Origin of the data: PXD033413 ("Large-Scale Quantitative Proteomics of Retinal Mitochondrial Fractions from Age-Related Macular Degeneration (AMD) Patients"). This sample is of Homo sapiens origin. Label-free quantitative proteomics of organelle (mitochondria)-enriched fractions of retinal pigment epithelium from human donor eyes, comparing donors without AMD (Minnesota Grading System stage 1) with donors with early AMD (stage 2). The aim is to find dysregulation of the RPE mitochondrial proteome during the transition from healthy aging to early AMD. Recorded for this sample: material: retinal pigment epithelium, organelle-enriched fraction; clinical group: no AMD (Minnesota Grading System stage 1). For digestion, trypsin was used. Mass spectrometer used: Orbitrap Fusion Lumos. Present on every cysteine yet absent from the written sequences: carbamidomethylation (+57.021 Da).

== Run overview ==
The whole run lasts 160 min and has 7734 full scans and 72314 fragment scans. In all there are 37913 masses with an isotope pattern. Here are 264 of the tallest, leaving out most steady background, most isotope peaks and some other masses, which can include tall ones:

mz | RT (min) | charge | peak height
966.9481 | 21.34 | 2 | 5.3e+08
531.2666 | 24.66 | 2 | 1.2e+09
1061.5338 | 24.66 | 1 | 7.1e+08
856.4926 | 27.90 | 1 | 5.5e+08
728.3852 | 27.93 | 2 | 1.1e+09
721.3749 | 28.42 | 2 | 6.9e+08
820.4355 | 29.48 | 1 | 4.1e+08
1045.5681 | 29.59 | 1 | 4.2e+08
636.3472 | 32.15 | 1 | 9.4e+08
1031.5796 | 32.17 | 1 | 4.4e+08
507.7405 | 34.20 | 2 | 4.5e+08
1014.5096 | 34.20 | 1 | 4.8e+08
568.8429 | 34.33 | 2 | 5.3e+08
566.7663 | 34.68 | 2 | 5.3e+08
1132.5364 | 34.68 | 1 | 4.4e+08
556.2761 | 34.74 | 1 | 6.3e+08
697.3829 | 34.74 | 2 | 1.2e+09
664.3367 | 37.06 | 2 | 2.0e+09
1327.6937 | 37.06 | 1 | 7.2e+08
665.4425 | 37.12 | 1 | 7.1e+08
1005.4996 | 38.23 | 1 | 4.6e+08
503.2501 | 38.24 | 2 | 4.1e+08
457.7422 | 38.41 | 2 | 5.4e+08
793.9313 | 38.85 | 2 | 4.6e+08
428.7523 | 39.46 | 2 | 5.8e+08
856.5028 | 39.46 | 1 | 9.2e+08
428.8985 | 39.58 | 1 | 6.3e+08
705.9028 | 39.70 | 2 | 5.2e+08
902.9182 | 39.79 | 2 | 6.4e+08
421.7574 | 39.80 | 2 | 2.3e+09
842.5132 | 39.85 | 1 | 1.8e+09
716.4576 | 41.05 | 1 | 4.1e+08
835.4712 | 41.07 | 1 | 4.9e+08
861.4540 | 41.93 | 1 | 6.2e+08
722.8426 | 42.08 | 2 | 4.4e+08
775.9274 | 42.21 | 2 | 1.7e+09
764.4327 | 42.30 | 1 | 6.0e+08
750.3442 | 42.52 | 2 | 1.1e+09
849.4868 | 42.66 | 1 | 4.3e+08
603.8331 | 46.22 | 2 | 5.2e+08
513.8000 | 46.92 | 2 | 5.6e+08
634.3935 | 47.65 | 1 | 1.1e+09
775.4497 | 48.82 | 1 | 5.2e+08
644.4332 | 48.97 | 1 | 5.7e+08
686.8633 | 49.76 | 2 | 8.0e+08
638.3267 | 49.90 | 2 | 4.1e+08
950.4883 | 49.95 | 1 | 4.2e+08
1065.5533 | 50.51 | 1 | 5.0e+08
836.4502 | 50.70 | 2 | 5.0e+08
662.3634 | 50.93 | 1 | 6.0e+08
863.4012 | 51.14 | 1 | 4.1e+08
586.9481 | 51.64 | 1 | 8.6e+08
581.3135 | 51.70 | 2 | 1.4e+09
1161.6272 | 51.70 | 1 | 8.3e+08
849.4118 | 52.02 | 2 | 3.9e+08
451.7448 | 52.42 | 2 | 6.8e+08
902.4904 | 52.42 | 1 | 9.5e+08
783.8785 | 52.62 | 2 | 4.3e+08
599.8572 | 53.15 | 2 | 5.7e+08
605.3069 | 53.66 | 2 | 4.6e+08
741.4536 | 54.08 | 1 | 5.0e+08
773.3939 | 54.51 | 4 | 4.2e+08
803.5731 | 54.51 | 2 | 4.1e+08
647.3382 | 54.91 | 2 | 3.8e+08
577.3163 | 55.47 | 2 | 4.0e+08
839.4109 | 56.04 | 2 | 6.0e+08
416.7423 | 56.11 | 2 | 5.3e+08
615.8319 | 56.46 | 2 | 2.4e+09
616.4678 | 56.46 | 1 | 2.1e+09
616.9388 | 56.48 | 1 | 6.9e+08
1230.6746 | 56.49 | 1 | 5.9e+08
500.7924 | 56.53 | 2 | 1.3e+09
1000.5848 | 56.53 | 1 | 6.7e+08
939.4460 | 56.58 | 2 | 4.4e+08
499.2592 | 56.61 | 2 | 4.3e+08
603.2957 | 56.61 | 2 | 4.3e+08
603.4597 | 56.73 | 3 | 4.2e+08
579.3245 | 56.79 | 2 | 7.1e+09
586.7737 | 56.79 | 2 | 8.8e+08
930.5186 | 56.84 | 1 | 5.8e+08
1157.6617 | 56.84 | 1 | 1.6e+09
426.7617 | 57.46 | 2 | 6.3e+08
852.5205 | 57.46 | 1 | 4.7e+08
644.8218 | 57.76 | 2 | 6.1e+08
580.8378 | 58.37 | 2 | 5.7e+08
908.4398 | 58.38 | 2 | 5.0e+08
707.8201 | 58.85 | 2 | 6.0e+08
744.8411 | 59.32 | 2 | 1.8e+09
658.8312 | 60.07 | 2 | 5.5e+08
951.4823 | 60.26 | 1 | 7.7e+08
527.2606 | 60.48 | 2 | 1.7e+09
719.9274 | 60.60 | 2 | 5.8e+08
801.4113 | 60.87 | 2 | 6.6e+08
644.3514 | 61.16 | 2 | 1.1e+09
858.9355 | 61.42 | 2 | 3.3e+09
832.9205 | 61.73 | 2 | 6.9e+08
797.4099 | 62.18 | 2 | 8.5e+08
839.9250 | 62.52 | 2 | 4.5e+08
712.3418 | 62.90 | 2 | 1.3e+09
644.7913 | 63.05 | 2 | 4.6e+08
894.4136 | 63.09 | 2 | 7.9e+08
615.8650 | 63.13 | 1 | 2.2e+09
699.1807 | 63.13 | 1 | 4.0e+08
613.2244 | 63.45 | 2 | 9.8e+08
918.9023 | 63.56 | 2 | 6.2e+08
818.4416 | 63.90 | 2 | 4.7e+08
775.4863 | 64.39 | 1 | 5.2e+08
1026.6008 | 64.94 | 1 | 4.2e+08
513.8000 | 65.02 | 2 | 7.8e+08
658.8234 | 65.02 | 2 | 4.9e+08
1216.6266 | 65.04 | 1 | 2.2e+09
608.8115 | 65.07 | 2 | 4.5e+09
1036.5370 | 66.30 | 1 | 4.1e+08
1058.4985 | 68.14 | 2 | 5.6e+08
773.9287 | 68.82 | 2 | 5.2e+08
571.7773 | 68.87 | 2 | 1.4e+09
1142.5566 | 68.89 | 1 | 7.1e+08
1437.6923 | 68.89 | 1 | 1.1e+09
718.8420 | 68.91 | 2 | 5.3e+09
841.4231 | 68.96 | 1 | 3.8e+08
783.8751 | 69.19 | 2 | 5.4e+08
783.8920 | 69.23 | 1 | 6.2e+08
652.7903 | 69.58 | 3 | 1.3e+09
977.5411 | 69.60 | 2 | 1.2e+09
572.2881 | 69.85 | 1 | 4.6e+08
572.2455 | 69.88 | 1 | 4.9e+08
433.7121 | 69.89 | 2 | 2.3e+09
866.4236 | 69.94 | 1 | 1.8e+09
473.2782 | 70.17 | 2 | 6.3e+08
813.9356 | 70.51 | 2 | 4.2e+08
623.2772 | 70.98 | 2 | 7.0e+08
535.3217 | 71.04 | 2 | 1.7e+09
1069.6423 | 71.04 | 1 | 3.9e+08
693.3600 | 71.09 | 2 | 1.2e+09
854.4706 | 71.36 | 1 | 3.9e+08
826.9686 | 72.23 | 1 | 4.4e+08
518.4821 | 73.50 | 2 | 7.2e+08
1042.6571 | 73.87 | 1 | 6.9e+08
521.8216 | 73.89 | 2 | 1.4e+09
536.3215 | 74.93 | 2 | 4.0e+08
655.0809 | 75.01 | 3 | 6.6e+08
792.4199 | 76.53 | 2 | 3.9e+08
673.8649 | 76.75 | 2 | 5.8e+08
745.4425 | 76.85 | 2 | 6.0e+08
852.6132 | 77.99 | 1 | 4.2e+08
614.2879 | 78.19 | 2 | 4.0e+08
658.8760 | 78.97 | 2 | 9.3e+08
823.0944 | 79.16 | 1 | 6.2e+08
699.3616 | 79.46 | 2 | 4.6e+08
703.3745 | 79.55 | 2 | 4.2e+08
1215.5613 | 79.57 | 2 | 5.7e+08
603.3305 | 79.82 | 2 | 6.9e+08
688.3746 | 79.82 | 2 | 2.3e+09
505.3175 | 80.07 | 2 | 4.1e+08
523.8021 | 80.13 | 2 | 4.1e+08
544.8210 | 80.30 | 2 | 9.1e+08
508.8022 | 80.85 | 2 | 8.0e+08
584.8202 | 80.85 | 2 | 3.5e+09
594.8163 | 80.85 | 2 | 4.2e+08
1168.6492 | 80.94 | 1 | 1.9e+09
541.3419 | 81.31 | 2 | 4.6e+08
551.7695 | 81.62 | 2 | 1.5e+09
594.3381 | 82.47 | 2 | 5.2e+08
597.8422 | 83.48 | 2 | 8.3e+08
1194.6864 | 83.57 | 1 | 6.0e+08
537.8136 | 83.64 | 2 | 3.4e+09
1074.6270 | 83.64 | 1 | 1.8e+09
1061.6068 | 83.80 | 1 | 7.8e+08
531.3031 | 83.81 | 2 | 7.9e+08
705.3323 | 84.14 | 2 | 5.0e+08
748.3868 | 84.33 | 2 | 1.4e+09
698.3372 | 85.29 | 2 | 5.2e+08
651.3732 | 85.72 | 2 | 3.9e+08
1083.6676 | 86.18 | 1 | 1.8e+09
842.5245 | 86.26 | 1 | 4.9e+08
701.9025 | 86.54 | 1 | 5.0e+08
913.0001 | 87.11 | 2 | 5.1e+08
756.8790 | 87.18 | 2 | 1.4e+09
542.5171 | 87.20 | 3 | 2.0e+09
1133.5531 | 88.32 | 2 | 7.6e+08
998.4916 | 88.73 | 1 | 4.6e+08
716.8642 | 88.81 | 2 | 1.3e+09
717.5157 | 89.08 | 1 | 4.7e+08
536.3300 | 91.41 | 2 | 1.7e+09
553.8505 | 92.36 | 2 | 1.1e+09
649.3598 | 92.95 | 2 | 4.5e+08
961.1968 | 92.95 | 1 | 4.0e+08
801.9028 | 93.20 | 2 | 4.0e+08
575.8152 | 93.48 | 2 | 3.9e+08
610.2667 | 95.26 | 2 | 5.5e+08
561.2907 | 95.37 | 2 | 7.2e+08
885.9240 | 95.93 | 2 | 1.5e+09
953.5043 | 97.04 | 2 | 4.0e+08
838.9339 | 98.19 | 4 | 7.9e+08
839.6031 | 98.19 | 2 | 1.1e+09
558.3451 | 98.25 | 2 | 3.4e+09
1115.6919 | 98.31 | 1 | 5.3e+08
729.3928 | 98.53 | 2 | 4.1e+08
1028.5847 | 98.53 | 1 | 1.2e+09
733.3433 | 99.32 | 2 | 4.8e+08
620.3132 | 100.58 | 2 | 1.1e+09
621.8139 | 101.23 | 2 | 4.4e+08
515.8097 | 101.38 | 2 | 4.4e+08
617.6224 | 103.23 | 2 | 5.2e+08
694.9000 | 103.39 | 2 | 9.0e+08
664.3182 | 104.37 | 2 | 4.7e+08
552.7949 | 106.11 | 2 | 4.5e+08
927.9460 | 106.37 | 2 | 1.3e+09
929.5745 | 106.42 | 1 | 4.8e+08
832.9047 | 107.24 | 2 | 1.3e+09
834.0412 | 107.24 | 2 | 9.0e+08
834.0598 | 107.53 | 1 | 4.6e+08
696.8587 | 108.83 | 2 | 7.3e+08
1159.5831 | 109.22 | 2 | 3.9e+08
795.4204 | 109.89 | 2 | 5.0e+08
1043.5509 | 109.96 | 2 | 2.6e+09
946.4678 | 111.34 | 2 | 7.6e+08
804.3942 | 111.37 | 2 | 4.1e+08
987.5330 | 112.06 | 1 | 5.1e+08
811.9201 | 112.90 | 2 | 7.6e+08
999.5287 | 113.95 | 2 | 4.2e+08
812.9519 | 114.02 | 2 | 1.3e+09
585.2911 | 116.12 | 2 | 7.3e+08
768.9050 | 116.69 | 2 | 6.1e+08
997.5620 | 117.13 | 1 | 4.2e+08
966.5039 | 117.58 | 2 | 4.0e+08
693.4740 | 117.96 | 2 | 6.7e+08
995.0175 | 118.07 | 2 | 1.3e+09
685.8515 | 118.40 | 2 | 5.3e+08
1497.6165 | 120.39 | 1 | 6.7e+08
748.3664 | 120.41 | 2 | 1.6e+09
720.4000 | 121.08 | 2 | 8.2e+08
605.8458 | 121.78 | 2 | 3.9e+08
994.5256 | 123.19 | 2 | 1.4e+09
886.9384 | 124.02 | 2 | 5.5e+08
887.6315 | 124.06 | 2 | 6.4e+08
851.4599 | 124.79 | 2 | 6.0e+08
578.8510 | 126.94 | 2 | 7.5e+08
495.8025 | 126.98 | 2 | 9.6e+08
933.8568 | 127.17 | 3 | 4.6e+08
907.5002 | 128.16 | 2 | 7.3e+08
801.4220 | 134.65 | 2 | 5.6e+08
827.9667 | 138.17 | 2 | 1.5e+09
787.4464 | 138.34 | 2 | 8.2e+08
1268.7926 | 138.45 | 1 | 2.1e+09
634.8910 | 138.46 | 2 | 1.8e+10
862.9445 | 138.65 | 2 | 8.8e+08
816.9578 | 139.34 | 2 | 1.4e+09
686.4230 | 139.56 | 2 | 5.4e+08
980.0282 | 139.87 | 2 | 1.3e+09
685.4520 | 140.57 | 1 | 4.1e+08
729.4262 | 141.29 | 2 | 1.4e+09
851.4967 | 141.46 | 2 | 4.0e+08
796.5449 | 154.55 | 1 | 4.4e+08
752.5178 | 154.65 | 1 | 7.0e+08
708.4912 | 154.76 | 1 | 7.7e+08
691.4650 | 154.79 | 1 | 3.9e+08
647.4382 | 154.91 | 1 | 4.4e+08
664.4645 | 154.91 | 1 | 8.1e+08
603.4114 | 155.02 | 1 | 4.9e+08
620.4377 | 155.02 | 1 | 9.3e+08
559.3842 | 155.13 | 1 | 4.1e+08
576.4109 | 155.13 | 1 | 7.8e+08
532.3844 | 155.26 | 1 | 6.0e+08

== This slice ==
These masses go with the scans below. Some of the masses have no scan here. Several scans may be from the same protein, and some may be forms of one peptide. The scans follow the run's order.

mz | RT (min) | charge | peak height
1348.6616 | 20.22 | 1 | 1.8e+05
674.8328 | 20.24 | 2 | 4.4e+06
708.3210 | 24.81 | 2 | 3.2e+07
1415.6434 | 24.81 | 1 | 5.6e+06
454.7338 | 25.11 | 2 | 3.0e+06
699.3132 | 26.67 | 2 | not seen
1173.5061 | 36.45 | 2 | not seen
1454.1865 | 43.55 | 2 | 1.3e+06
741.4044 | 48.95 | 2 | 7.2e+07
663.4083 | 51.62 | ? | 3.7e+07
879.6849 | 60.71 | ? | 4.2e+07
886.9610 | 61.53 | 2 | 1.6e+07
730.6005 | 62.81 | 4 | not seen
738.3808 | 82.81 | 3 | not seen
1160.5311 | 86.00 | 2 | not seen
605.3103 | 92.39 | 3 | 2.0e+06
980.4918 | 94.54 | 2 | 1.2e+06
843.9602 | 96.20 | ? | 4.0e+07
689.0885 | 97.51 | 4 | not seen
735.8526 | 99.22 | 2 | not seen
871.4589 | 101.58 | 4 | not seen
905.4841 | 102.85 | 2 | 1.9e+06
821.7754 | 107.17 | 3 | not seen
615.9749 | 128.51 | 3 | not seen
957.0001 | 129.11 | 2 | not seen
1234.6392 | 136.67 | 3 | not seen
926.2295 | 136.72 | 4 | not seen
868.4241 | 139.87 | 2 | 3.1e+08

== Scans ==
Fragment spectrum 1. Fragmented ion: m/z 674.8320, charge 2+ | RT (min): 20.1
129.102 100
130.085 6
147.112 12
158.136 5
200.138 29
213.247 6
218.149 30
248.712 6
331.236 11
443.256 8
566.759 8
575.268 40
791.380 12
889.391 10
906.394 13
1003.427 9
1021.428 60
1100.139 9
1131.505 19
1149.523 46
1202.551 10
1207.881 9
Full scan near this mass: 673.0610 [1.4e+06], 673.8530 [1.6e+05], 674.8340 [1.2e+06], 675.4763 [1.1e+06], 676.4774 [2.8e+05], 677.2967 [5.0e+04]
Call: AKKDDTDDEIAK
Posterior probability: 0.99
From: Calnexin (CANX, P27824)
Assigned peaks: {"129.102": "y1-H2O", "130.085": "y1-NH3", "147.112": "y1", "200.138": "b2", "218.149": "y2", "331.236": "y3", "443.256": "b4", "566.759": "y10-NH3 2+", "575.268": "y10 2+", "791.380": "y7", "889.391": "b8", "906.394": "y8", "1003.427": "y9-H2O", "1021.428": "y9", "1131.505": "b10", "1149.523": "y10", "1202.551": "b11"}

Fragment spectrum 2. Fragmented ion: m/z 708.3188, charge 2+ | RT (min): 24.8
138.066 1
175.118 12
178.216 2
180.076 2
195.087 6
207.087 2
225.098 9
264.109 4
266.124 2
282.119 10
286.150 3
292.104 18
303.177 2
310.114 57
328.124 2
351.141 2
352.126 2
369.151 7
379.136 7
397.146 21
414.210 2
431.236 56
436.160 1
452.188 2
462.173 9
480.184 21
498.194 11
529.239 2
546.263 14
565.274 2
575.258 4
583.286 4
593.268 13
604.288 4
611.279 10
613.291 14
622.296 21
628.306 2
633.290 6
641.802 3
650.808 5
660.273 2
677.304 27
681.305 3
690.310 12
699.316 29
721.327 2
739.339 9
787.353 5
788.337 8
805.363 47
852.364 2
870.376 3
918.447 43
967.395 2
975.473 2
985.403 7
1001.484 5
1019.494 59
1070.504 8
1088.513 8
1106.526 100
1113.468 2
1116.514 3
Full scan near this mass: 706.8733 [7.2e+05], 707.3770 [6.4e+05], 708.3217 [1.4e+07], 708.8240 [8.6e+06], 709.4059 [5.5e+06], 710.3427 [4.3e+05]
Call: DGHSTLQMDGAQR
Posterior probability: 0.99
From: Inward rectifier potassium channel 13 (KCNJ13, O60928)
Assigned peaks: {"175.118": "y1", "195.087": "internal-GH", "207.087": "internal-HS-H2O", "225.098": "internal-HS", "282.119": "a3", "286.150": "y2-NH3", "292.104": "b3-H2O", "303.177": "y2", "310.114": "b3", "369.151": "a4", "379.136": "b4-H2O", "397.146": "b4", "414.210": "y4-NH3", "431.236": "y4", "480.184": "b5-H2O", "498.194": "b5", "529.239": "y5-NH3", "546.263": "y5", "583.286": "a6", "593.268": "b6-H2O", "611.279": "b6", "613.291": "y11-H2O 2+", "622.296": "y11 2+", "641.802": "y12-H2O 2+", "650.808": "y12 2+", "660.273": "y6-NH3", "677.304": "y6", "699.316": "precursor-H2O 2+", "721.327": "b7-H2O", "739.339": "b7", "787.353": "y7-H2O", "788.337": "y7-NH3", "805.363": "y7", "852.364": "b8-H2O", "870.376": "b8", "918.447": "y8", "967.395": "b9-H2O", "985.403": "b9", "1001.484": "y9-H2O", "1019.494": "y9", "1088.513": "y10-H2O", "1106.526": "y10", "1113.468": "b11"}

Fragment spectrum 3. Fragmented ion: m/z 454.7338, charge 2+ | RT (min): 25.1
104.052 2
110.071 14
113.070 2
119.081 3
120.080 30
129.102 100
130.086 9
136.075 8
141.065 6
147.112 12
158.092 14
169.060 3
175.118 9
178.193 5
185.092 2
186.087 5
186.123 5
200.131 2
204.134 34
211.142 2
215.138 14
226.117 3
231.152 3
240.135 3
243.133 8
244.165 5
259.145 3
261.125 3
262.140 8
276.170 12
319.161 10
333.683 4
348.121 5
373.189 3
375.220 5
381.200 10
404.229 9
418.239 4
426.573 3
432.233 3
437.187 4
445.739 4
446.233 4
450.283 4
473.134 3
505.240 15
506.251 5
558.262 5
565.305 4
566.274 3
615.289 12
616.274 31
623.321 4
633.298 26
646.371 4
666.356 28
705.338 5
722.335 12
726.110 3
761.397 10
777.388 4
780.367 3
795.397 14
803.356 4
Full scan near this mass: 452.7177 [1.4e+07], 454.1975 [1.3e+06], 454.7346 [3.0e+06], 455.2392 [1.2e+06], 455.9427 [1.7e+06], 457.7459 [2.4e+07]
Call: KFQGWDK
Posterior probability: 0.98
From: Receptor-type tyrosine-protein phosphatase zeta (PTPRZ1, P23471)
Assigned peaks: {"120.080": "imm. F", "129.102": "y1-H2O", "130.086": "y1-NH3", "147.112": "y1", "259.145": "b2-NH3", "262.140": "y2", "276.170": "b2", "404.229": "b3", "505.240": "y4", "615.289": "y5-H2O", "616.274": "y5-NH3", "633.298": "y5", "780.367": "y6"}

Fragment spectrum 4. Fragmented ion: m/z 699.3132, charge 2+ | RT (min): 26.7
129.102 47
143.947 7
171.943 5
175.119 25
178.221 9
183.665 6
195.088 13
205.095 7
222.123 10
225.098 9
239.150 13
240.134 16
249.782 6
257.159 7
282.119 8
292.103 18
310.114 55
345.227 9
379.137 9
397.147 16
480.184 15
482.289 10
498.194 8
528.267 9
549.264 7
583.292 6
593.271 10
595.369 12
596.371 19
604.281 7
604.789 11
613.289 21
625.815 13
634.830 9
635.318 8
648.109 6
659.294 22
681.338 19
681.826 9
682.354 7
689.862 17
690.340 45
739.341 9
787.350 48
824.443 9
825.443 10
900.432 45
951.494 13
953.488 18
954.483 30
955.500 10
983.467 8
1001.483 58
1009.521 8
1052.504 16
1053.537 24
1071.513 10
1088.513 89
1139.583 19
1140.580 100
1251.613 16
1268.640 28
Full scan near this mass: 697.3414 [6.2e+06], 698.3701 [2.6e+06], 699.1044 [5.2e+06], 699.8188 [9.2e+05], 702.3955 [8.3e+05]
Against scan 2, the neutral mass is about 18.01 Da lighter. Recurring here: scan 2's b3, b4, b5, b7 and y1. Shifted by that mass: that scan's y6 to 659.294, y7 to 787.350, y8 to 900.432, y9 to 1001.483, y10 to 1088.513.
Call: DGHSTLQMD(-18.01)GAQR
Posterior probability: 0.85
Alternatives: another sequence or form (confidence 0.15)
From: Inward rectifier potassium channel 13 (KCNJ13, O60928)
Assigned peaks: {"175.119": "y1", "195.088": "internal-GH", "225.098": "internal-HS", "282.119": "a3", "292.103": "b3-H2O", "310.114": "b3", "379.137": "b4-H2O", "397.147": "b4", "480.184": "b5-H2O", "498.194": "b5", "593.271": "b6-H2O", "604.281": "y11-H2O 2+", "613.289": "y11 2+", "659.294": "y6", "739.341": "b7", "787.350": "y7", "900.432": "y8", "983.467": "y9-H2O", "1001.483": "y9", "1088.513": "y10"}

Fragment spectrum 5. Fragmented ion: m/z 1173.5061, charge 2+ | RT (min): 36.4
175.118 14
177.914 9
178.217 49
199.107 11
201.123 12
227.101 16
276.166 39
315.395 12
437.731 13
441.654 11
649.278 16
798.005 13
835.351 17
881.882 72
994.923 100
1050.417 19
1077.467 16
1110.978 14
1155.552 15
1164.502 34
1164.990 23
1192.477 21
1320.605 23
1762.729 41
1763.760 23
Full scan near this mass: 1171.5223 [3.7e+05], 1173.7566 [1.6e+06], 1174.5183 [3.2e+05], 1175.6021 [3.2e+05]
Call: EVEPEPTEDKDLEADEEDTR
Posterior probability: 0.90
From: Eukaryotic translation initiation factor 2 subunit 2 (EIF2S2, P20042)
Assigned peaks: {"175.118": "y1", "199.107": "internal-PT", "201.123": "a2", "227.101": "internal-EP", "276.166": "y2", "649.278": "y5", "835.351": "y7", "881.882": "y15 2+", "994.923": "y17 2+", "1077.467": "y9", "1164.502": "precursor-H2O 2+", "1164.990": "precursor-NH3 2+", "1192.477": "y10", "1320.605": "y11", "1762.729": "y15"}

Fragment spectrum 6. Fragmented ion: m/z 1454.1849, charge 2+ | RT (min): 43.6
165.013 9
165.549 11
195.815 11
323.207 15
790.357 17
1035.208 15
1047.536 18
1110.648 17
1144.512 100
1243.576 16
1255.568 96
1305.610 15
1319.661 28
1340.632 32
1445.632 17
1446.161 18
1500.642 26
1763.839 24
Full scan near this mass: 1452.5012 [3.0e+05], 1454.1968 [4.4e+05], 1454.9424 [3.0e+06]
Call: VIANPPKAEEEQTCPVPQEEEEEVR
Posterior probability: 0.90
From: Adiponectin receptor protein 1 (ADIPOR1, Q96A54)
Assigned peaks: {"323.207": "internal-PPK", "790.357": "y6", "1144.512": "y9", "1243.576": "y10", "1255.568": "y21 2+", "1340.632": "y11", "1500.642": "y12", "1763.839": "b16"}

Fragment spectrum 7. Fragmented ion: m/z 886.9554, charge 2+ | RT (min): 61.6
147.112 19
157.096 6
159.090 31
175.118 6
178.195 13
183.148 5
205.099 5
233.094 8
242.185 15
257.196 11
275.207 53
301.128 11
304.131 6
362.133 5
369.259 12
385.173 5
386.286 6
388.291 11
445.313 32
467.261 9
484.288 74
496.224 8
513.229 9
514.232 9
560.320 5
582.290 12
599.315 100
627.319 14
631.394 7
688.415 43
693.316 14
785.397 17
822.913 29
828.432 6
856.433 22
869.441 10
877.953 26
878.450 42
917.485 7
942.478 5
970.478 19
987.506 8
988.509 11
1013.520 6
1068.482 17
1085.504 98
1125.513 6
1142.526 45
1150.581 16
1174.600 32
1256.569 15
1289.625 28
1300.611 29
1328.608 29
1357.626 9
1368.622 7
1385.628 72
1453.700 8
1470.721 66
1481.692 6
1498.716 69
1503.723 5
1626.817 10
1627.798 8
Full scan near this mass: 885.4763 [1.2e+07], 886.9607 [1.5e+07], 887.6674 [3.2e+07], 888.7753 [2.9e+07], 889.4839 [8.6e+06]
Call: RIVDDWANDGWGLKK
Posterior probability: 0.99
From: Calnexin (CANX, P27824)
Assigned peaks: {"147.112": "y1", "159.090": "imm. W", "242.185": "internal-LK", "257.196": "y2-H2O", "275.207": "y2", "301.128": "internal-GWG", "369.259": "b3", "388.291": "y3", "445.313": "y4", "467.261": "b4-NH3", "484.288": "b4", "582.290": "b5-NH3", "599.315": "b5", "631.394": "y5", "688.415": "y6", "693.316": "b12 2+", "785.397": "b6", "828.432": "a7", "856.433": "b7", "877.953": "precursor-H2O 2+", "878.450": "precursor-NH3 2+", "917.485": "y8", "942.478": "a8", "970.478": "b8", "988.509": "y9", "1068.482": "b9-NH3", "1085.504": "b9", "1125.513": "b10-NH3", "1142.526": "b10", "1174.600": "y10", "1289.625": "y11", "1300.611": "a11", "1328.608": "b11", "1357.626": "a12", "1385.628": "b12", "1470.721": "a13", "1481.692": "b13-NH3", "1498.716": "b13", "1503.723": "y13", "1626.817": "b14"}

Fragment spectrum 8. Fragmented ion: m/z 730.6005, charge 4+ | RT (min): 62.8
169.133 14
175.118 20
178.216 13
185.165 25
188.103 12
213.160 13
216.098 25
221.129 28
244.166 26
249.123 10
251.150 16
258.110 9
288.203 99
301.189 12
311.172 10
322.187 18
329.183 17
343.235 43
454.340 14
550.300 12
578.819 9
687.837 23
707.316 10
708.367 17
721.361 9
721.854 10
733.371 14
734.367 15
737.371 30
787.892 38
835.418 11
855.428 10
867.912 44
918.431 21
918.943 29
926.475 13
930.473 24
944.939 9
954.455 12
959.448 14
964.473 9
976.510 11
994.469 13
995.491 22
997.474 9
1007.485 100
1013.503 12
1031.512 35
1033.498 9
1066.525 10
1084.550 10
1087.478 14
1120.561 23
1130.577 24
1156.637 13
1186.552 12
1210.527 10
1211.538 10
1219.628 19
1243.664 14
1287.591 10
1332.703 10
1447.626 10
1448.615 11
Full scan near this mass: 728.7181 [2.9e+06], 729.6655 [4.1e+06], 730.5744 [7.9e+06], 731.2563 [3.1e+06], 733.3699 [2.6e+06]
Call: LVEAHGTFASATCTVCQRPFPGEDIR
Posterior probability: 0.99
From: NAD-dependent protein deacetylase sirtuin-3, mitochondrial (SIRT3, Q9NTG7)
Assigned peaks: {"175.118": "y1", "185.165": "a2", "213.160": "b2", "288.203": "y2", "550.300": "b5", "687.837": "y11 2+", "708.367": "b7", "737.371": "y12 2+", "787.892": "y13 2+", "855.428": "b8", "867.912": "y14 2+", "918.431": "y15 2+", "926.475": "b9", "930.473": "y8", "944.939": "y16-H2O 2+", "995.491": "b10-H2O", "997.474": "y17 2+", "1013.503": "b10", "1066.525": "b11-H2O", "1084.550": "b11"}

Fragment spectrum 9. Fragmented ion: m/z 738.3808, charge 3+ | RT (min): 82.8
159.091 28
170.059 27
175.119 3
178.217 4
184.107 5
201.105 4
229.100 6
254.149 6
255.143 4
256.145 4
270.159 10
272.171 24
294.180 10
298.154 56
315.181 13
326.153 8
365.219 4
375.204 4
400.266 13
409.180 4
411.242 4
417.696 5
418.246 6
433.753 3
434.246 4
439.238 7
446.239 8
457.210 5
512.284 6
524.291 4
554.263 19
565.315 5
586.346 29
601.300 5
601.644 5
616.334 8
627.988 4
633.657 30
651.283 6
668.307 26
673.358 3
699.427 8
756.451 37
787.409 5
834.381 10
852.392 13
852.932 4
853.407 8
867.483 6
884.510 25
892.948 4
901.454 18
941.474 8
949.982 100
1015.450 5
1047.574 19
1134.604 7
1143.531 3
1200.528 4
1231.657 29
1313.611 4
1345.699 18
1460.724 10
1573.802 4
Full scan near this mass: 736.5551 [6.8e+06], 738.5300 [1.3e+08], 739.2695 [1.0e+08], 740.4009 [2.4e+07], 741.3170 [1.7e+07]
Call: WKPPMIDNPSYQGIWKPR
Posterior probability: 0.99
From: Calnexin (CANX, P27824)
Assigned peaks: {"159.091": "imm. W", "175.119": "y1", "201.105": "internal-PM-CO", "229.100": "internal-PM", "255.143": "b4 2+", "272.171": "y2", "298.154": "b2-NH3", "315.181": "b2", "326.153": "internal-PPM", "400.266": "y3", "434.246": "y7-NH3 2+", "439.238": "internal-PPMI", "457.210": "internal-PMID", "524.291": "y8 2+", "554.263": "internal-PPMID", "586.346": "y4", "616.334": "y10 2+", "633.657": "y16 3+", "668.307": "internal-PPMIDN", "673.358": "y11 2+", "699.427": "y5", "756.451": "y6", "787.409": "y13 2+", "852.932": "y14 2+", "867.483": "y7-NH3", "884.510": "y7", "892.948": "y15-NH3 2+", "901.454": "y15 2+", "941.474": "y16-NH3 2+", "949.982": "y16 2+", "1047.574": "y8", "1134.604": "y9", "1231.657": "y10", "1345.699": "y11", "1460.724": "y12", "1573.802": "y13"}

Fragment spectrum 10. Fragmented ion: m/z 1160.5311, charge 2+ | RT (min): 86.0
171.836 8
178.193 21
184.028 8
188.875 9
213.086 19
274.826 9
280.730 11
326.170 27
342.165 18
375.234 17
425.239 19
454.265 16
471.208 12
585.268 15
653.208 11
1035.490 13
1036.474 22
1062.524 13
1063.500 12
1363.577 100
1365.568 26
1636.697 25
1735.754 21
Call: MKPDIVCIPDDADMGTADSLR
Posterior probability: 0.90
From: Translation initiation factor eIF2B subunit gamma (EIF2B3, Q9NR50)
Assigned peaks: {"213.086": "internal-PD", "326.170": "internal-PDI", "375.234": "y3", "425.239": "internal-PDIV", "454.265": "internal-KPDI", "585.268": "internal-PDIVC", "1036.474": "y10", "1363.577": "y13", "1636.697": "y15", "1735.754": "y16"}

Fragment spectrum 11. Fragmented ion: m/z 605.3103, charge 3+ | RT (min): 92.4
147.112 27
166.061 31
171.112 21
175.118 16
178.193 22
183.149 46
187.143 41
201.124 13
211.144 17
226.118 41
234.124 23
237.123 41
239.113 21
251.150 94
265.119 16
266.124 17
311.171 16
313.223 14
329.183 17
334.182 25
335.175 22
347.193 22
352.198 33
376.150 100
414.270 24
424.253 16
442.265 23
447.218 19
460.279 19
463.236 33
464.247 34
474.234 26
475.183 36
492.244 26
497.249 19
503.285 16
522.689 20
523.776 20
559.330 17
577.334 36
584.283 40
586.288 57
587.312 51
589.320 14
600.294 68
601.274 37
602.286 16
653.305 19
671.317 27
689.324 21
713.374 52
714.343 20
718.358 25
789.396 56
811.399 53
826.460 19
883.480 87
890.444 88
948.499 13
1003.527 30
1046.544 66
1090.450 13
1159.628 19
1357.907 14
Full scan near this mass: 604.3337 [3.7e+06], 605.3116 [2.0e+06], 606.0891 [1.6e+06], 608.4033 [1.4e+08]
Call: PIPYDPQITAEELAEK
Posterior probability: 0.99
From: DGAT1/2-independent enzyme synthesizing storage lipids (TMEM68, Q96MH6)
Assigned peaks: {"147.112": "y1", "183.149": "a2", "211.144": "b2", "329.183": "y3-H2O", "347.193": "y3", "376.150": "internal-PYD", "442.265": "y4-H2O", "460.279": "y4", "586.288": "b5", "589.320": "y5", "714.343": "internal-PYDPQI", "718.358": "y6", "789.396": "y7", "811.399": "b7", "890.444": "y8", "1003.527": "y9"}

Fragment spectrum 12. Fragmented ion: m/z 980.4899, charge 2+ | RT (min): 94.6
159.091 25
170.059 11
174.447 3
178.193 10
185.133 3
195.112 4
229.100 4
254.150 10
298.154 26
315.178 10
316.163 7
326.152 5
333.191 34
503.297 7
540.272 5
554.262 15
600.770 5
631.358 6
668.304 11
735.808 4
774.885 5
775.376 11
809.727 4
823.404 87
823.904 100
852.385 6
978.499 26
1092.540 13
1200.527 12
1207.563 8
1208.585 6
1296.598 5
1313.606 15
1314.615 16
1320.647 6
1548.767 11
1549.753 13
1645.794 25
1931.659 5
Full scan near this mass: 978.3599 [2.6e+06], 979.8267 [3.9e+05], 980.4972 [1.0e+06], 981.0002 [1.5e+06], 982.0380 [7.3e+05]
Compared with scan 9, this peptide measures about 253.16 Da lighter. Shared peaks include scan 9's b2. Shifted by that mass: that scan's y4 to 333.191 (y2 here), y6 to 503.297 (y4 here), y7 to 631.358 (y5 here), y10 to 978.499 (y8 here), y11 to 1092.540 (y9 here).
Call: WKPPMIDNPSYQGIWK
Posterior probability: 0.99
From: Calnexin (CANX, P27824)
Assigned peaks: {"159.091": "imm. W", "195.112": "internal-PP", "229.100": "internal-PM", "298.154": "b2-NH3", "315.178": "b2", "316.163": "y2-NH3", "326.152": "internal-PPM", "333.191": "y2", "503.297": "y4", "540.272": "b9 2+", "554.262": "internal-PPMID", "631.358": "y5", "668.304": "internal-PPMIDN", "774.885": "y13 2+", "823.404": "y14 2+", "823.904": "y14 2+ 13C", "978.499": "y8", "1092.540": "y9", "1207.563": "y10", "1320.647": "y11", "1548.767": "y13", "1645.794": "y14"}

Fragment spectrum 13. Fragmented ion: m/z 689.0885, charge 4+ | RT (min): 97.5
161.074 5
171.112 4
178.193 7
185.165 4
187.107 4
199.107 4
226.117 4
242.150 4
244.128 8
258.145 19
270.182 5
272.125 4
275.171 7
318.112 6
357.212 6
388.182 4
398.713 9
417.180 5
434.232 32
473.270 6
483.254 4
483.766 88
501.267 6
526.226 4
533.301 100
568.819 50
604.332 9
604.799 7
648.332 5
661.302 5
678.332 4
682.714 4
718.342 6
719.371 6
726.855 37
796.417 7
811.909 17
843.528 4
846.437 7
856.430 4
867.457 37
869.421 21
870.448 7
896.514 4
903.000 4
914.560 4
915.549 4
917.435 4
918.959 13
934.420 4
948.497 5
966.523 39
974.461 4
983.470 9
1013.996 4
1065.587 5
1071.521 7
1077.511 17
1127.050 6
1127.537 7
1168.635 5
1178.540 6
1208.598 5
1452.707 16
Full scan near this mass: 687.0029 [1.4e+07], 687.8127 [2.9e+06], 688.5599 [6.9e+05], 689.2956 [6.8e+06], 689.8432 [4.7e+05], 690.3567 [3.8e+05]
Call: SGVSGIVGMEVDGLPFHNTHAEMIQK
Posterior probability: 0.99
From: D-glutamate cyclase, mitochondrial (DGLUCY, Q7Z3D6)
Assigned peaks: {"226.117": "b3-H2O", "244.128": "b3", "258.145": "y2-NH3", "270.182": "internal-GIV", "272.125": "internal-VDG", "275.171": "y2", "318.112": "internal-GME", "357.212": "internal-VSGI", "388.182": "b5", "417.180": "internal-VGME", "473.270": "a6", "483.254": "b6-H2O", "501.267": "b6", "604.799": "y10 2+", "648.332": "y5", "678.332": "y11 2+", "718.342": "y12-NH3 2+", "719.371": "y6", "726.855": "y12 2+", "811.909": "y14 2+", "856.430": "y7", "869.421": "y15 2+", "870.448": "y24 3+", "917.435": "b10", "918.959": "y16 2+", "974.461": "y17-H2O 2+", "983.470": "y17 2+", "1071.521": "y9", "1077.511": "y19 2+", "1127.050": "y20 2+", "1208.598": "y10", "1452.707": "y12"}

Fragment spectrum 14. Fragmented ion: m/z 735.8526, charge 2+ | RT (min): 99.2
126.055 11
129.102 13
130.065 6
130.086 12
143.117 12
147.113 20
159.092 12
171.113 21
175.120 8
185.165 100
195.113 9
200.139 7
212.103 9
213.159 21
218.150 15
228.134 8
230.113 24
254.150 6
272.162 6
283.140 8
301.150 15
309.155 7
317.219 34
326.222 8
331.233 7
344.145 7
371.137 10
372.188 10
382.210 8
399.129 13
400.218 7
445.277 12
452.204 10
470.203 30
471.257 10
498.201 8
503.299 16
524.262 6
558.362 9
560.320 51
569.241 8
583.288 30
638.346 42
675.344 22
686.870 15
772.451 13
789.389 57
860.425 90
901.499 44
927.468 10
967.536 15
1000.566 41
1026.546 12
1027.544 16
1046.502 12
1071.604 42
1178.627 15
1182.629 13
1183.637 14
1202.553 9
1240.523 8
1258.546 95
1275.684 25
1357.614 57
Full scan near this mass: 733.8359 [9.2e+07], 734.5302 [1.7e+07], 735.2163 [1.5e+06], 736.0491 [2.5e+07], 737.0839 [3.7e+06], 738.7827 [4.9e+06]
Call: IVD(-18.01)DWANDGWGLK
Posterior probability: 0.45
Alternatives: IVDD(-18.01)WANDGWGLK (confidence 0.45)
From: Calnexin (CANX, P27824)
Assigned peaks for the first candidate: {"129.102": "y1-H2O", "130.086": "y1-NH3", "143.117": "internal-GL-CO", "147.113": "y1", "159.092": "imm. W", "171.113": "internal-GL", "185.165": "a2", "213.159": "b2", "317.219": "y3", "399.129": "internal-D(-18.01)DW", "498.201": "internal-VD(-18.01)DW", "503.299": "y4", "560.320": "y5", "675.344": "y6", "789.389": "y7", "860.425": "y8", "1046.502": "y9", "1240.523": "y11-H2O", "1258.546": "y11", "1357.614": "y12"}

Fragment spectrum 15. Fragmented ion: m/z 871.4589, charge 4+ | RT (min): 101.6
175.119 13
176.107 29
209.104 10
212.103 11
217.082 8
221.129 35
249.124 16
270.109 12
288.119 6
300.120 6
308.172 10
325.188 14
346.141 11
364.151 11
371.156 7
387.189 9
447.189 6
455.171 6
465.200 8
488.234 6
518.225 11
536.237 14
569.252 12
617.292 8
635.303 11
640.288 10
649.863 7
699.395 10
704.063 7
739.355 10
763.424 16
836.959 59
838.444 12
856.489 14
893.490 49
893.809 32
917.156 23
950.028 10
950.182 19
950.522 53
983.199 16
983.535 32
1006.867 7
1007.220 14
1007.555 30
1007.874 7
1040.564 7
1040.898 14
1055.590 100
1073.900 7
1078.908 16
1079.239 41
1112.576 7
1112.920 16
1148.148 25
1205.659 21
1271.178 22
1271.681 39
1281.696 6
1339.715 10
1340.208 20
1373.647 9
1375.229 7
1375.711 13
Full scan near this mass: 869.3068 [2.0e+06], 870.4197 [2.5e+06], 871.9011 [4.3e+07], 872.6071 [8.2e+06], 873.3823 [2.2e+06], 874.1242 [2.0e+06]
Call: FTDTAVVAHMDGKPNLIFQVANTRPSPLTSVR
Posterior probability: 0.99
From: Inward rectifier potassium channel 13 (KCNJ13, O60928)
Assigned peaks: {"175.119": "y1", "209.104": "internal-AH", "212.103": "internal-PN", "217.082": "internal-TD", "221.129": "a2", "249.124": "b2", "270.109": "internal-DTA-H2O", "288.119": "internal-DTA", "308.172": "internal-VAH", "325.188": "internal-PNL", "346.141": "b3-H2O", "364.151": "b3", "387.189": "internal-DTAV", "447.189": "b4-H2O", "455.171": "internal-AHMD", "465.200": "b4", "518.225": "b5-H2O", "536.237": "b5", "617.292": "b6-H2O", "635.303": "b6", "649.863": "y12 2+", "699.395": "y13 2+", "704.063": "y19 3+", "763.424": "y14 2+", "836.959": "y15 2+", "856.489": "y8", "893.490": "y16 2+", "917.156": "y25 3+", "950.182": "y26 3+", "950.522": "y26 3+ 13C", "983.199": "y27 3+", "983.535": "y27 3+ 13C", "1006.867": "y28 3+", "1040.564": "y29 3+", "1040.898": "y29 3+ 13C", "1055.590": "y19 2+", "1078.908": "y30 3+", "1079.239": "y30 3+ 13C", "1112.576": "y31 3+", "1148.148": "y21 2+", "1205.659": "y22 2+", "1271.178": "y23 2+", "1271.681": "y23 2+ 13C", "1281.696": "y12-NH3", "1339.715": "y24 2+", "1340.208": "y24 2+ 13C", "1373.647": "b13", "1375.229": "y25 2+"}

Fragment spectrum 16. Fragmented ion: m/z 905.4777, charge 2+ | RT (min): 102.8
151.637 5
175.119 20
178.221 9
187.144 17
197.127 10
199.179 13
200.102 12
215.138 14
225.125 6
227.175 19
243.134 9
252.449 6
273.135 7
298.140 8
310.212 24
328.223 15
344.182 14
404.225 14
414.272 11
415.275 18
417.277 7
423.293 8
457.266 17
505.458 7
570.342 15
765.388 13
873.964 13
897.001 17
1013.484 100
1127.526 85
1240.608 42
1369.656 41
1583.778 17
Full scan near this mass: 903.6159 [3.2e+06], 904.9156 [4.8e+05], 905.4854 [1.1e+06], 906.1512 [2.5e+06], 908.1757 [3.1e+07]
Call: LITIEINPD(-18.01)CAAITQR
Posterior probability: 0.85
Alternatives: another sequence or form (confidence 0.15)
From: Catechol O-methyltransferase (COMT, P21964)
Assigned peaks: {"175.119": "y1", "187.144": "internal-IT-CO", "197.127": "internal-IT-H2O", "199.179": "a2", "215.138": "internal-IT", "225.125": "internal-IE-H2O", "227.175": "b2", "243.134": "internal-IE", "310.212": "b3-H2O", "328.223": "b3", "344.182": "internal-TIE", "404.225": "y3", "423.293": "b4-H2O", "457.266": "internal-ITIE", "1013.484": "y9", "1127.526": "y10", "1240.608": "y11", "1369.656": "y12", "1583.778": "y14"}

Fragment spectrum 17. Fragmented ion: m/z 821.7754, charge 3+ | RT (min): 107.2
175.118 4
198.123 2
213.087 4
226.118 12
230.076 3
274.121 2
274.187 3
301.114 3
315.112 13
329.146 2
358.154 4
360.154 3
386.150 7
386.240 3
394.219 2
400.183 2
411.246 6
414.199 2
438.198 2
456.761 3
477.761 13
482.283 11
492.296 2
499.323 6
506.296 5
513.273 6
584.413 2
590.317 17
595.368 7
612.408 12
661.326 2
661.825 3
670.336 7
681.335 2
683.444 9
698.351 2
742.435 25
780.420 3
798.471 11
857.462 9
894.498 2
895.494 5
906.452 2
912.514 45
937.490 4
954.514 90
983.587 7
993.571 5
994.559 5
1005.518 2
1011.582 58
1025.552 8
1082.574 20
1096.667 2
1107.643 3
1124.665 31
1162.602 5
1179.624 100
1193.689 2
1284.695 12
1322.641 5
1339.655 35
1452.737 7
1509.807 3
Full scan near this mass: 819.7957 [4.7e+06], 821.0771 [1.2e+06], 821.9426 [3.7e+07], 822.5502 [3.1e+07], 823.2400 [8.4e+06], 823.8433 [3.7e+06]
Call: KGTVLLADNVICPGAPDFLAHVR
Posterior probability: 0.99
From: Catechol O-methyltransferase (COMT, P21964)
Assigned peaks: {"175.118": "y1", "213.087": "internal-PD", "226.118": "internal-PGA", "230.076": "internal-DN", "274.121": "internal-IC", "274.187": "y2", "301.114": "internal-ADN", "315.112": "internal-CPG", "329.146": "internal-DNV", "360.154": "internal-PDF", "386.150": "internal-CPGA", "386.240": "b4", "394.219": "y3-NH3", "400.183": "internal-ADNV", "411.246": "y3", "414.199": "internal-LADN", "438.198": "internal-PGAPD", "456.761": "b9 2+", "477.761": "y8 2+", "482.283": "y4", "499.323": "b5", "506.296": "b10 2+", "584.413": "a6", "590.317": "y11 2+", "595.368": "y5", "612.408": "b6", "661.326": "y12-H2O 2+", "661.825": "y12-NH3 2+", "670.336": "y12 2+", "681.335": "internal-PDFLAH", "683.444": "b7", "742.435": "y6", "798.471": "b8", "857.462": "y7", "894.498": "b9-H2O", "895.494": "b9-NH3", "912.514": "b9", "937.490": "y8-NH3", "954.514": "y8", "983.587": "a10", "993.571": "b10-H2O", "994.559": "b10-NH3", "1011.582": "b10", "1025.552": "y9", "1082.574": "y10", "1096.667": "a11", "1107.643": "b11-NH3", "1124.665": "b11", "1162.602": "y11-NH3", "1179.624": "y11", "1284.695": "b12", "1322.641": "y12-NH3", "1339.655": "y12", "1452.737": "y13", "1509.807": "b15"}

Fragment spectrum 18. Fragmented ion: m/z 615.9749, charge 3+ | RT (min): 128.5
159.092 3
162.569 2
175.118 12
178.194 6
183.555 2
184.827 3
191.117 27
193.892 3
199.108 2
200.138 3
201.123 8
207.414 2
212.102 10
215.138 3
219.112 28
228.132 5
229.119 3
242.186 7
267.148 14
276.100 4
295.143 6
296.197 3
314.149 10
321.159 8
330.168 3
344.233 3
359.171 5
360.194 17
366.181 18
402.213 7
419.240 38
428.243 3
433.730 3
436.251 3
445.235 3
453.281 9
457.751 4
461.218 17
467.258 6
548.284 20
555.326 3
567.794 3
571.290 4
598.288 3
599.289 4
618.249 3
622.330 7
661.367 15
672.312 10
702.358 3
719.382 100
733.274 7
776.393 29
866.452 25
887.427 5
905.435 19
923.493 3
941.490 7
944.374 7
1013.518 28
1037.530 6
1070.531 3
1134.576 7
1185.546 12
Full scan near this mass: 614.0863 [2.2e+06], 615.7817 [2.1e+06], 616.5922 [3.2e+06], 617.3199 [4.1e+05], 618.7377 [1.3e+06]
Call: KIPNPD(-18.01)FFEDLEPFR
Posterior probability: 0.85
Alternatives: another sequence or form (confidence 0.15)
From: Calnexin (CANX, P27824)
Assigned peaks: {"175.118": "y1", "242.186": "b2", "402.213": "y3-NH3", "419.240": "y3", "436.251": "b4-NH3", "453.281": "b4", "548.284": "y4", "661.367": "y5", "776.393": "y6", "887.427": "y7-H2O", "905.435": "y7", "941.490": "b8", "1070.531": "b9", "1185.546": "b10"}

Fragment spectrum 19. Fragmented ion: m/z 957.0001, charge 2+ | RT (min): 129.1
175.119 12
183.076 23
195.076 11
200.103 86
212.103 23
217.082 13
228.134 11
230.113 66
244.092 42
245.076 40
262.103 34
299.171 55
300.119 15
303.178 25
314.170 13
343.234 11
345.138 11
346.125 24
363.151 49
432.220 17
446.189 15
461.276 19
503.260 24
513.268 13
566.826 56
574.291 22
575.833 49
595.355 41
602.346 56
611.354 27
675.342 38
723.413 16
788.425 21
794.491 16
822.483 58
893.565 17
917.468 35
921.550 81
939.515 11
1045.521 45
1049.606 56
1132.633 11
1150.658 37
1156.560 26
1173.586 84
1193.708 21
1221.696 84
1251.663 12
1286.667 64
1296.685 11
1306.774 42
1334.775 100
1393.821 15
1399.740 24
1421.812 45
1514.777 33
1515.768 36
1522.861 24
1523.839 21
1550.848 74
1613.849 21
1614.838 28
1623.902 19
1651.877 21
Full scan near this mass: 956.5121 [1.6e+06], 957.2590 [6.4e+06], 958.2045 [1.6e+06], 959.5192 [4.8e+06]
Call: AQVVDLLQQELTAAEQR isolated at M+1
Posterior probability: 0.50
Alternatives: another sequence or form (confidence 0.50)
From: Golgin subfamily B member 1 (GOLGB1, Q14789), if the peptide is right
Assigned peaks: {"175.119": "y1", "183.076": "b2-NH3", "200.103": "b2", "299.171": "b3", "303.178": "y2", "314.170": "internal-VVD", "432.220": "y3", "503.260": "y4", "513.268": "b5", "574.291": "y5", "675.342": "y6", "788.425": "y7", "917.468": "y8", "1045.521": "y9", "1156.560": "y10-NH3", "1173.586": "y10", "1286.667": "y11", "1399.740": "y12", "1514.777": "y13", "1515.768": "y13 13C", "1613.849": "y14", "1614.838": "y14 13C"}

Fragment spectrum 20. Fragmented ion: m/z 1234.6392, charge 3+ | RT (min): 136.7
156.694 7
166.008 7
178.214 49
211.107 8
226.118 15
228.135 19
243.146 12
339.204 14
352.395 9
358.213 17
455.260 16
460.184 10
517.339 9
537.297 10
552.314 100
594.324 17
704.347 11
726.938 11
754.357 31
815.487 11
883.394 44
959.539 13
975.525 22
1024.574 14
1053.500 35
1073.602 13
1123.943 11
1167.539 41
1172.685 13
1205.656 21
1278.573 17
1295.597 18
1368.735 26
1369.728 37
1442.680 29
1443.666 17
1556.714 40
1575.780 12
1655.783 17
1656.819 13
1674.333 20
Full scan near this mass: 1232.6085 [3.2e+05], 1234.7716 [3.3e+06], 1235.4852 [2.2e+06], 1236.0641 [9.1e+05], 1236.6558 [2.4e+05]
Call: LNKPFLFDTKPLIVQYEVNFQNGIECGGAYVK
Posterior probability: 0.90
From: Calnexin (CANX, P27824)
Assigned peaks: {"211.107": "b2-NH3", "228.135": "b2", "243.146": "internal-NK", "339.204": "b3-NH3", "358.213": "internal-PFL", "460.184": "internal-GIEC", "537.297": "y5", "594.324": "y6", "754.357": "y7", "883.394": "y8", "959.539": "b16 2+", "975.525": "b8", "1053.500": "y10", "1073.602": "b18 2+", "1167.539": "y11", "1278.573": "y12-NH3", "1295.597": "y12", "1442.680": "y13", "1556.714": "y14", "1655.783": "y15"}

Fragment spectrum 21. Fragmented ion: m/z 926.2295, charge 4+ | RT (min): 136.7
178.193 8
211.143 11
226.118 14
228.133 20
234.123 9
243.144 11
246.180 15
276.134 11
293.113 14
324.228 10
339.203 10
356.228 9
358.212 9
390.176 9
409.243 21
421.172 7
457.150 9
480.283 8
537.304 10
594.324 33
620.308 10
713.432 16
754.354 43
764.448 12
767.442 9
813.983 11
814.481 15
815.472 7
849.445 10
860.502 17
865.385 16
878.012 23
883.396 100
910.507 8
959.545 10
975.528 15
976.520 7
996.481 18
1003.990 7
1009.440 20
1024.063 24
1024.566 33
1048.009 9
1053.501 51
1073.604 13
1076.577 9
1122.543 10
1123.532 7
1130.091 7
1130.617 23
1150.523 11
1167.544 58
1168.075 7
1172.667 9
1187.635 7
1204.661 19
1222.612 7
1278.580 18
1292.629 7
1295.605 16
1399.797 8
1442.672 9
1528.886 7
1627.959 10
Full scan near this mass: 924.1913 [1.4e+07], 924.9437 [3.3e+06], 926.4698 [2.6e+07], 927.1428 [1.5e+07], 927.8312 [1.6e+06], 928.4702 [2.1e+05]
Same neutral mass as scan 20, at another charge and at about the same time. Shared peaks include scan 20's y5, y6, y7, y8, y10, y11, y12 and y13.
Call: LNKPFLFDTKPLIVQYEVNFQNGIECGGAYVK
Posterior probability: 0.99
From: Calnexin (CANX, P27824)
Assigned peaks: {"211.143": "internal-PL", "228.133": "b2", "243.144": "internal-NK", "246.180": "y2", "276.134": "internal-FQ", "293.113": "internal-YE", "324.228": "internal-PLI", "339.203": "b3-NH3", "356.228": "b3", "358.212": "internal-PFL", "390.176": "internal-NFQ", "409.243": "y3", "421.172": "internal-QYE", "480.283": "y4", "537.304": "y5", "594.324": "y6", "620.308": "internal-PFLFD", "713.432": "b6", "754.354": "y7", "764.448": "b13 2+", "813.983": "b14 2+", "814.481": "b14 2+ 13C", "860.502": "b7", "865.385": "y8-H2O", "878.012": "b15 2+", "883.396": "y8", "959.545": "b16 2+", "975.528": "b8", "996.481": "y9", "1024.063": "b17 2+", "1024.566": "b17 2+ 13C", "1053.501": "y10", "1073.604": "b18 2+", "1076.577": "b9", "1130.617": "b19 2+", "1150.523": "y11-NH3", "1167.544": "y11", "1187.635": "b10-NH3", "1204.661": "b10", "1278.580": "y12-NH3", "1295.605": "y12", "1442.672": "y13"}

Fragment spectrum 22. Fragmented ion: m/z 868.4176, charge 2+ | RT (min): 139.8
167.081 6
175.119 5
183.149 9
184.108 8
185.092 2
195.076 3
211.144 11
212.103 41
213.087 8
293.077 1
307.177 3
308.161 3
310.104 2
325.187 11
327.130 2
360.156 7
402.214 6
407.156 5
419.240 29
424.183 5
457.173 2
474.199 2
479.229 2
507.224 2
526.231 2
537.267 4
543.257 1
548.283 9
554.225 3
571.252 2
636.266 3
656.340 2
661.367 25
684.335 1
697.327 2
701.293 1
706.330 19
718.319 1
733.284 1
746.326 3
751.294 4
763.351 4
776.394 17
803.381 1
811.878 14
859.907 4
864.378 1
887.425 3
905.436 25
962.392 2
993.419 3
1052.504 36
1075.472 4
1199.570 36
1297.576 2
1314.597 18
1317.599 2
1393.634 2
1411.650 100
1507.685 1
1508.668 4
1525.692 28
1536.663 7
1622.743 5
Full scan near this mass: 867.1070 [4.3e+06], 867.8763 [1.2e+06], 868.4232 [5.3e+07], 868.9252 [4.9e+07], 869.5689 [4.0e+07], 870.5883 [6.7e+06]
Against scan 18, the neutral mass is about 110.08 Da lighter. Recurring here: that scan's y1, y3, y4, y5, y6 and y7. Shifted by that mass: that scan's b10 to 1075.472 (b9 here).
Call: IPNPDFFEDLEPFR
Posterior probability: 0.99
From: Calnexin (CANX, P27824)
Assigned peaks: {"175.119": "y1", "183.149": "a2", "184.108": "internal-PN-CO", "185.092": "internal-PD-CO", "211.144": "b2", "212.103": "internal-PN", "213.087": "internal-PD", "307.177": "b3-H2O", "308.161": "b3-NH3", "325.187": "b3", "327.130": "internal-NPD", "360.156": "internal-PDF", "402.214": "y3-NH3", "419.240": "y3", "424.183": "internal-FFE", "474.199": "internal-NPDF", "507.224": "internal-PDFF", "537.267": "b5", "548.283": "y4", "571.252": "internal-PNPDF", "636.266": "internal-PDFFE", "656.340": "a6", "661.367": "y5", "684.335": "b6", "697.327": "y11-H2O 2+", "706.330": "y11 2+", "718.319": "internal-PNPDFF", "751.294": "internal-PDFFED", "763.351": "y12 2+", "776.394": "y6", "811.878": "y13 2+", "859.907": "precursor-NH3 2+", "887.425": "y7-H2O", "905.436": "y7", "1052.504": "y8", "1075.472": "b9", "1199.570": "y9", "1297.576": "y10-NH3", "1314.597": "y10", "1317.599": "b11", "1393.634": "y11-H2O", "1411.650": "y11", "1507.685": "y12-H2O", "1508.668": "y12-NH3", "1525.692": "y12", "1622.743": "y13"}

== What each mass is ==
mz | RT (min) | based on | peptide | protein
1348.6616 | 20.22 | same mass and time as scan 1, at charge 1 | AKKDDTDDEIAK | CANX
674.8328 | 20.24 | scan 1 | AKKDDTDDEIAK | CANX
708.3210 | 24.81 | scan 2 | DGHSTLQMDGAQR | KCNJ13
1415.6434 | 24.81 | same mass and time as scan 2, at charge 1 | DGHSTLQMDGAQR | KCNJ13
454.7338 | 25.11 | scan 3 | KFQGWDK | PTPRZ1
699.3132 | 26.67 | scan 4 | DGHSTLQMD(-18.01)GAQR | KCNJ13
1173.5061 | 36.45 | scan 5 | EVEPEPTEDKDLEADEEDTR | EIF2S2
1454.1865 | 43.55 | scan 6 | VIANPPKAEEEQTCPVPQEEEEEVR | ADIPOR1
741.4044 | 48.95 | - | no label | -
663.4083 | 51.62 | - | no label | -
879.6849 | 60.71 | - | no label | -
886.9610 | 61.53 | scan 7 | RIVDDWANDGWGLKK | CANX
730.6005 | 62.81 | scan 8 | LVEAHGTFASATCTVCQRPFPGEDIR | SIRT3
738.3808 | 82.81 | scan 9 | WKPPMIDNPSYQGIWKPR | CANX
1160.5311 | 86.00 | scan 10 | MKPDIVCIPDDADMGTADSLR | EIF2B3
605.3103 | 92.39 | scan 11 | PIPYDPQITAEELAEK | TMEM68
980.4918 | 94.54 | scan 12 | WKPPMIDNPSYQGIWK | CANX
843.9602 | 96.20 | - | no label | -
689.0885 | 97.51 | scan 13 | SGVSGIVGMEVDGLPFHNTHAEMIQK | DGLUCY
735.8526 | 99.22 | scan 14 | IVD(-18.01)DWANDGWGLK (site uncertain) | CANX
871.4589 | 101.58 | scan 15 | FTDTAVVAHMDGKPNLIFQVANTRPSPLTSVR | KCNJ13
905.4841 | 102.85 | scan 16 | LITIEINPD(-18.01)CAAITQR | COMT
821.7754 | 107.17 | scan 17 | KGTVLLADNVICPGAPDFLAHVR | COMT
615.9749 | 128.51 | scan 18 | KIPNPD(-18.01)FFEDLEPFR | CANX
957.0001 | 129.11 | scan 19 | AQVVDLLQQELTAAEQR isolated at M+1 (uncertain) | GOLGB1, if the peptide is right
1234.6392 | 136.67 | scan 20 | LNKPFLFDTKPLIVQYEVNFQNGIECGGAYVK | CANX
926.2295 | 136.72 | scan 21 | LNKPFLFDTKPLIVQYEVNFQNGIECGGAYVK | CANX
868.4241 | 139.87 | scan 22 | IPNPDFFEDLEPFR | CANX

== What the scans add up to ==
- Scans 1, 7, 9, 12, 14, 18, 20, 21 and 22: 8 peptides of Calnexin (CANX, P27824). These scans cover residues 88-99, 135-166, 383-415 and 445-459 of its 592 residues.
- Scans 2, 4 and 15: 2 peptides of Inward rectifier potassium channel 13 (KCNJ13, O60928). These scans cover residues 24-36 and 172-203 of its 360 residues.
- Scans 16 and 17: 2 peptides of Catechol O-methyltransferase (COMT, P21964). These scans cover residues 136-151 and 212-234 of its 271 residues.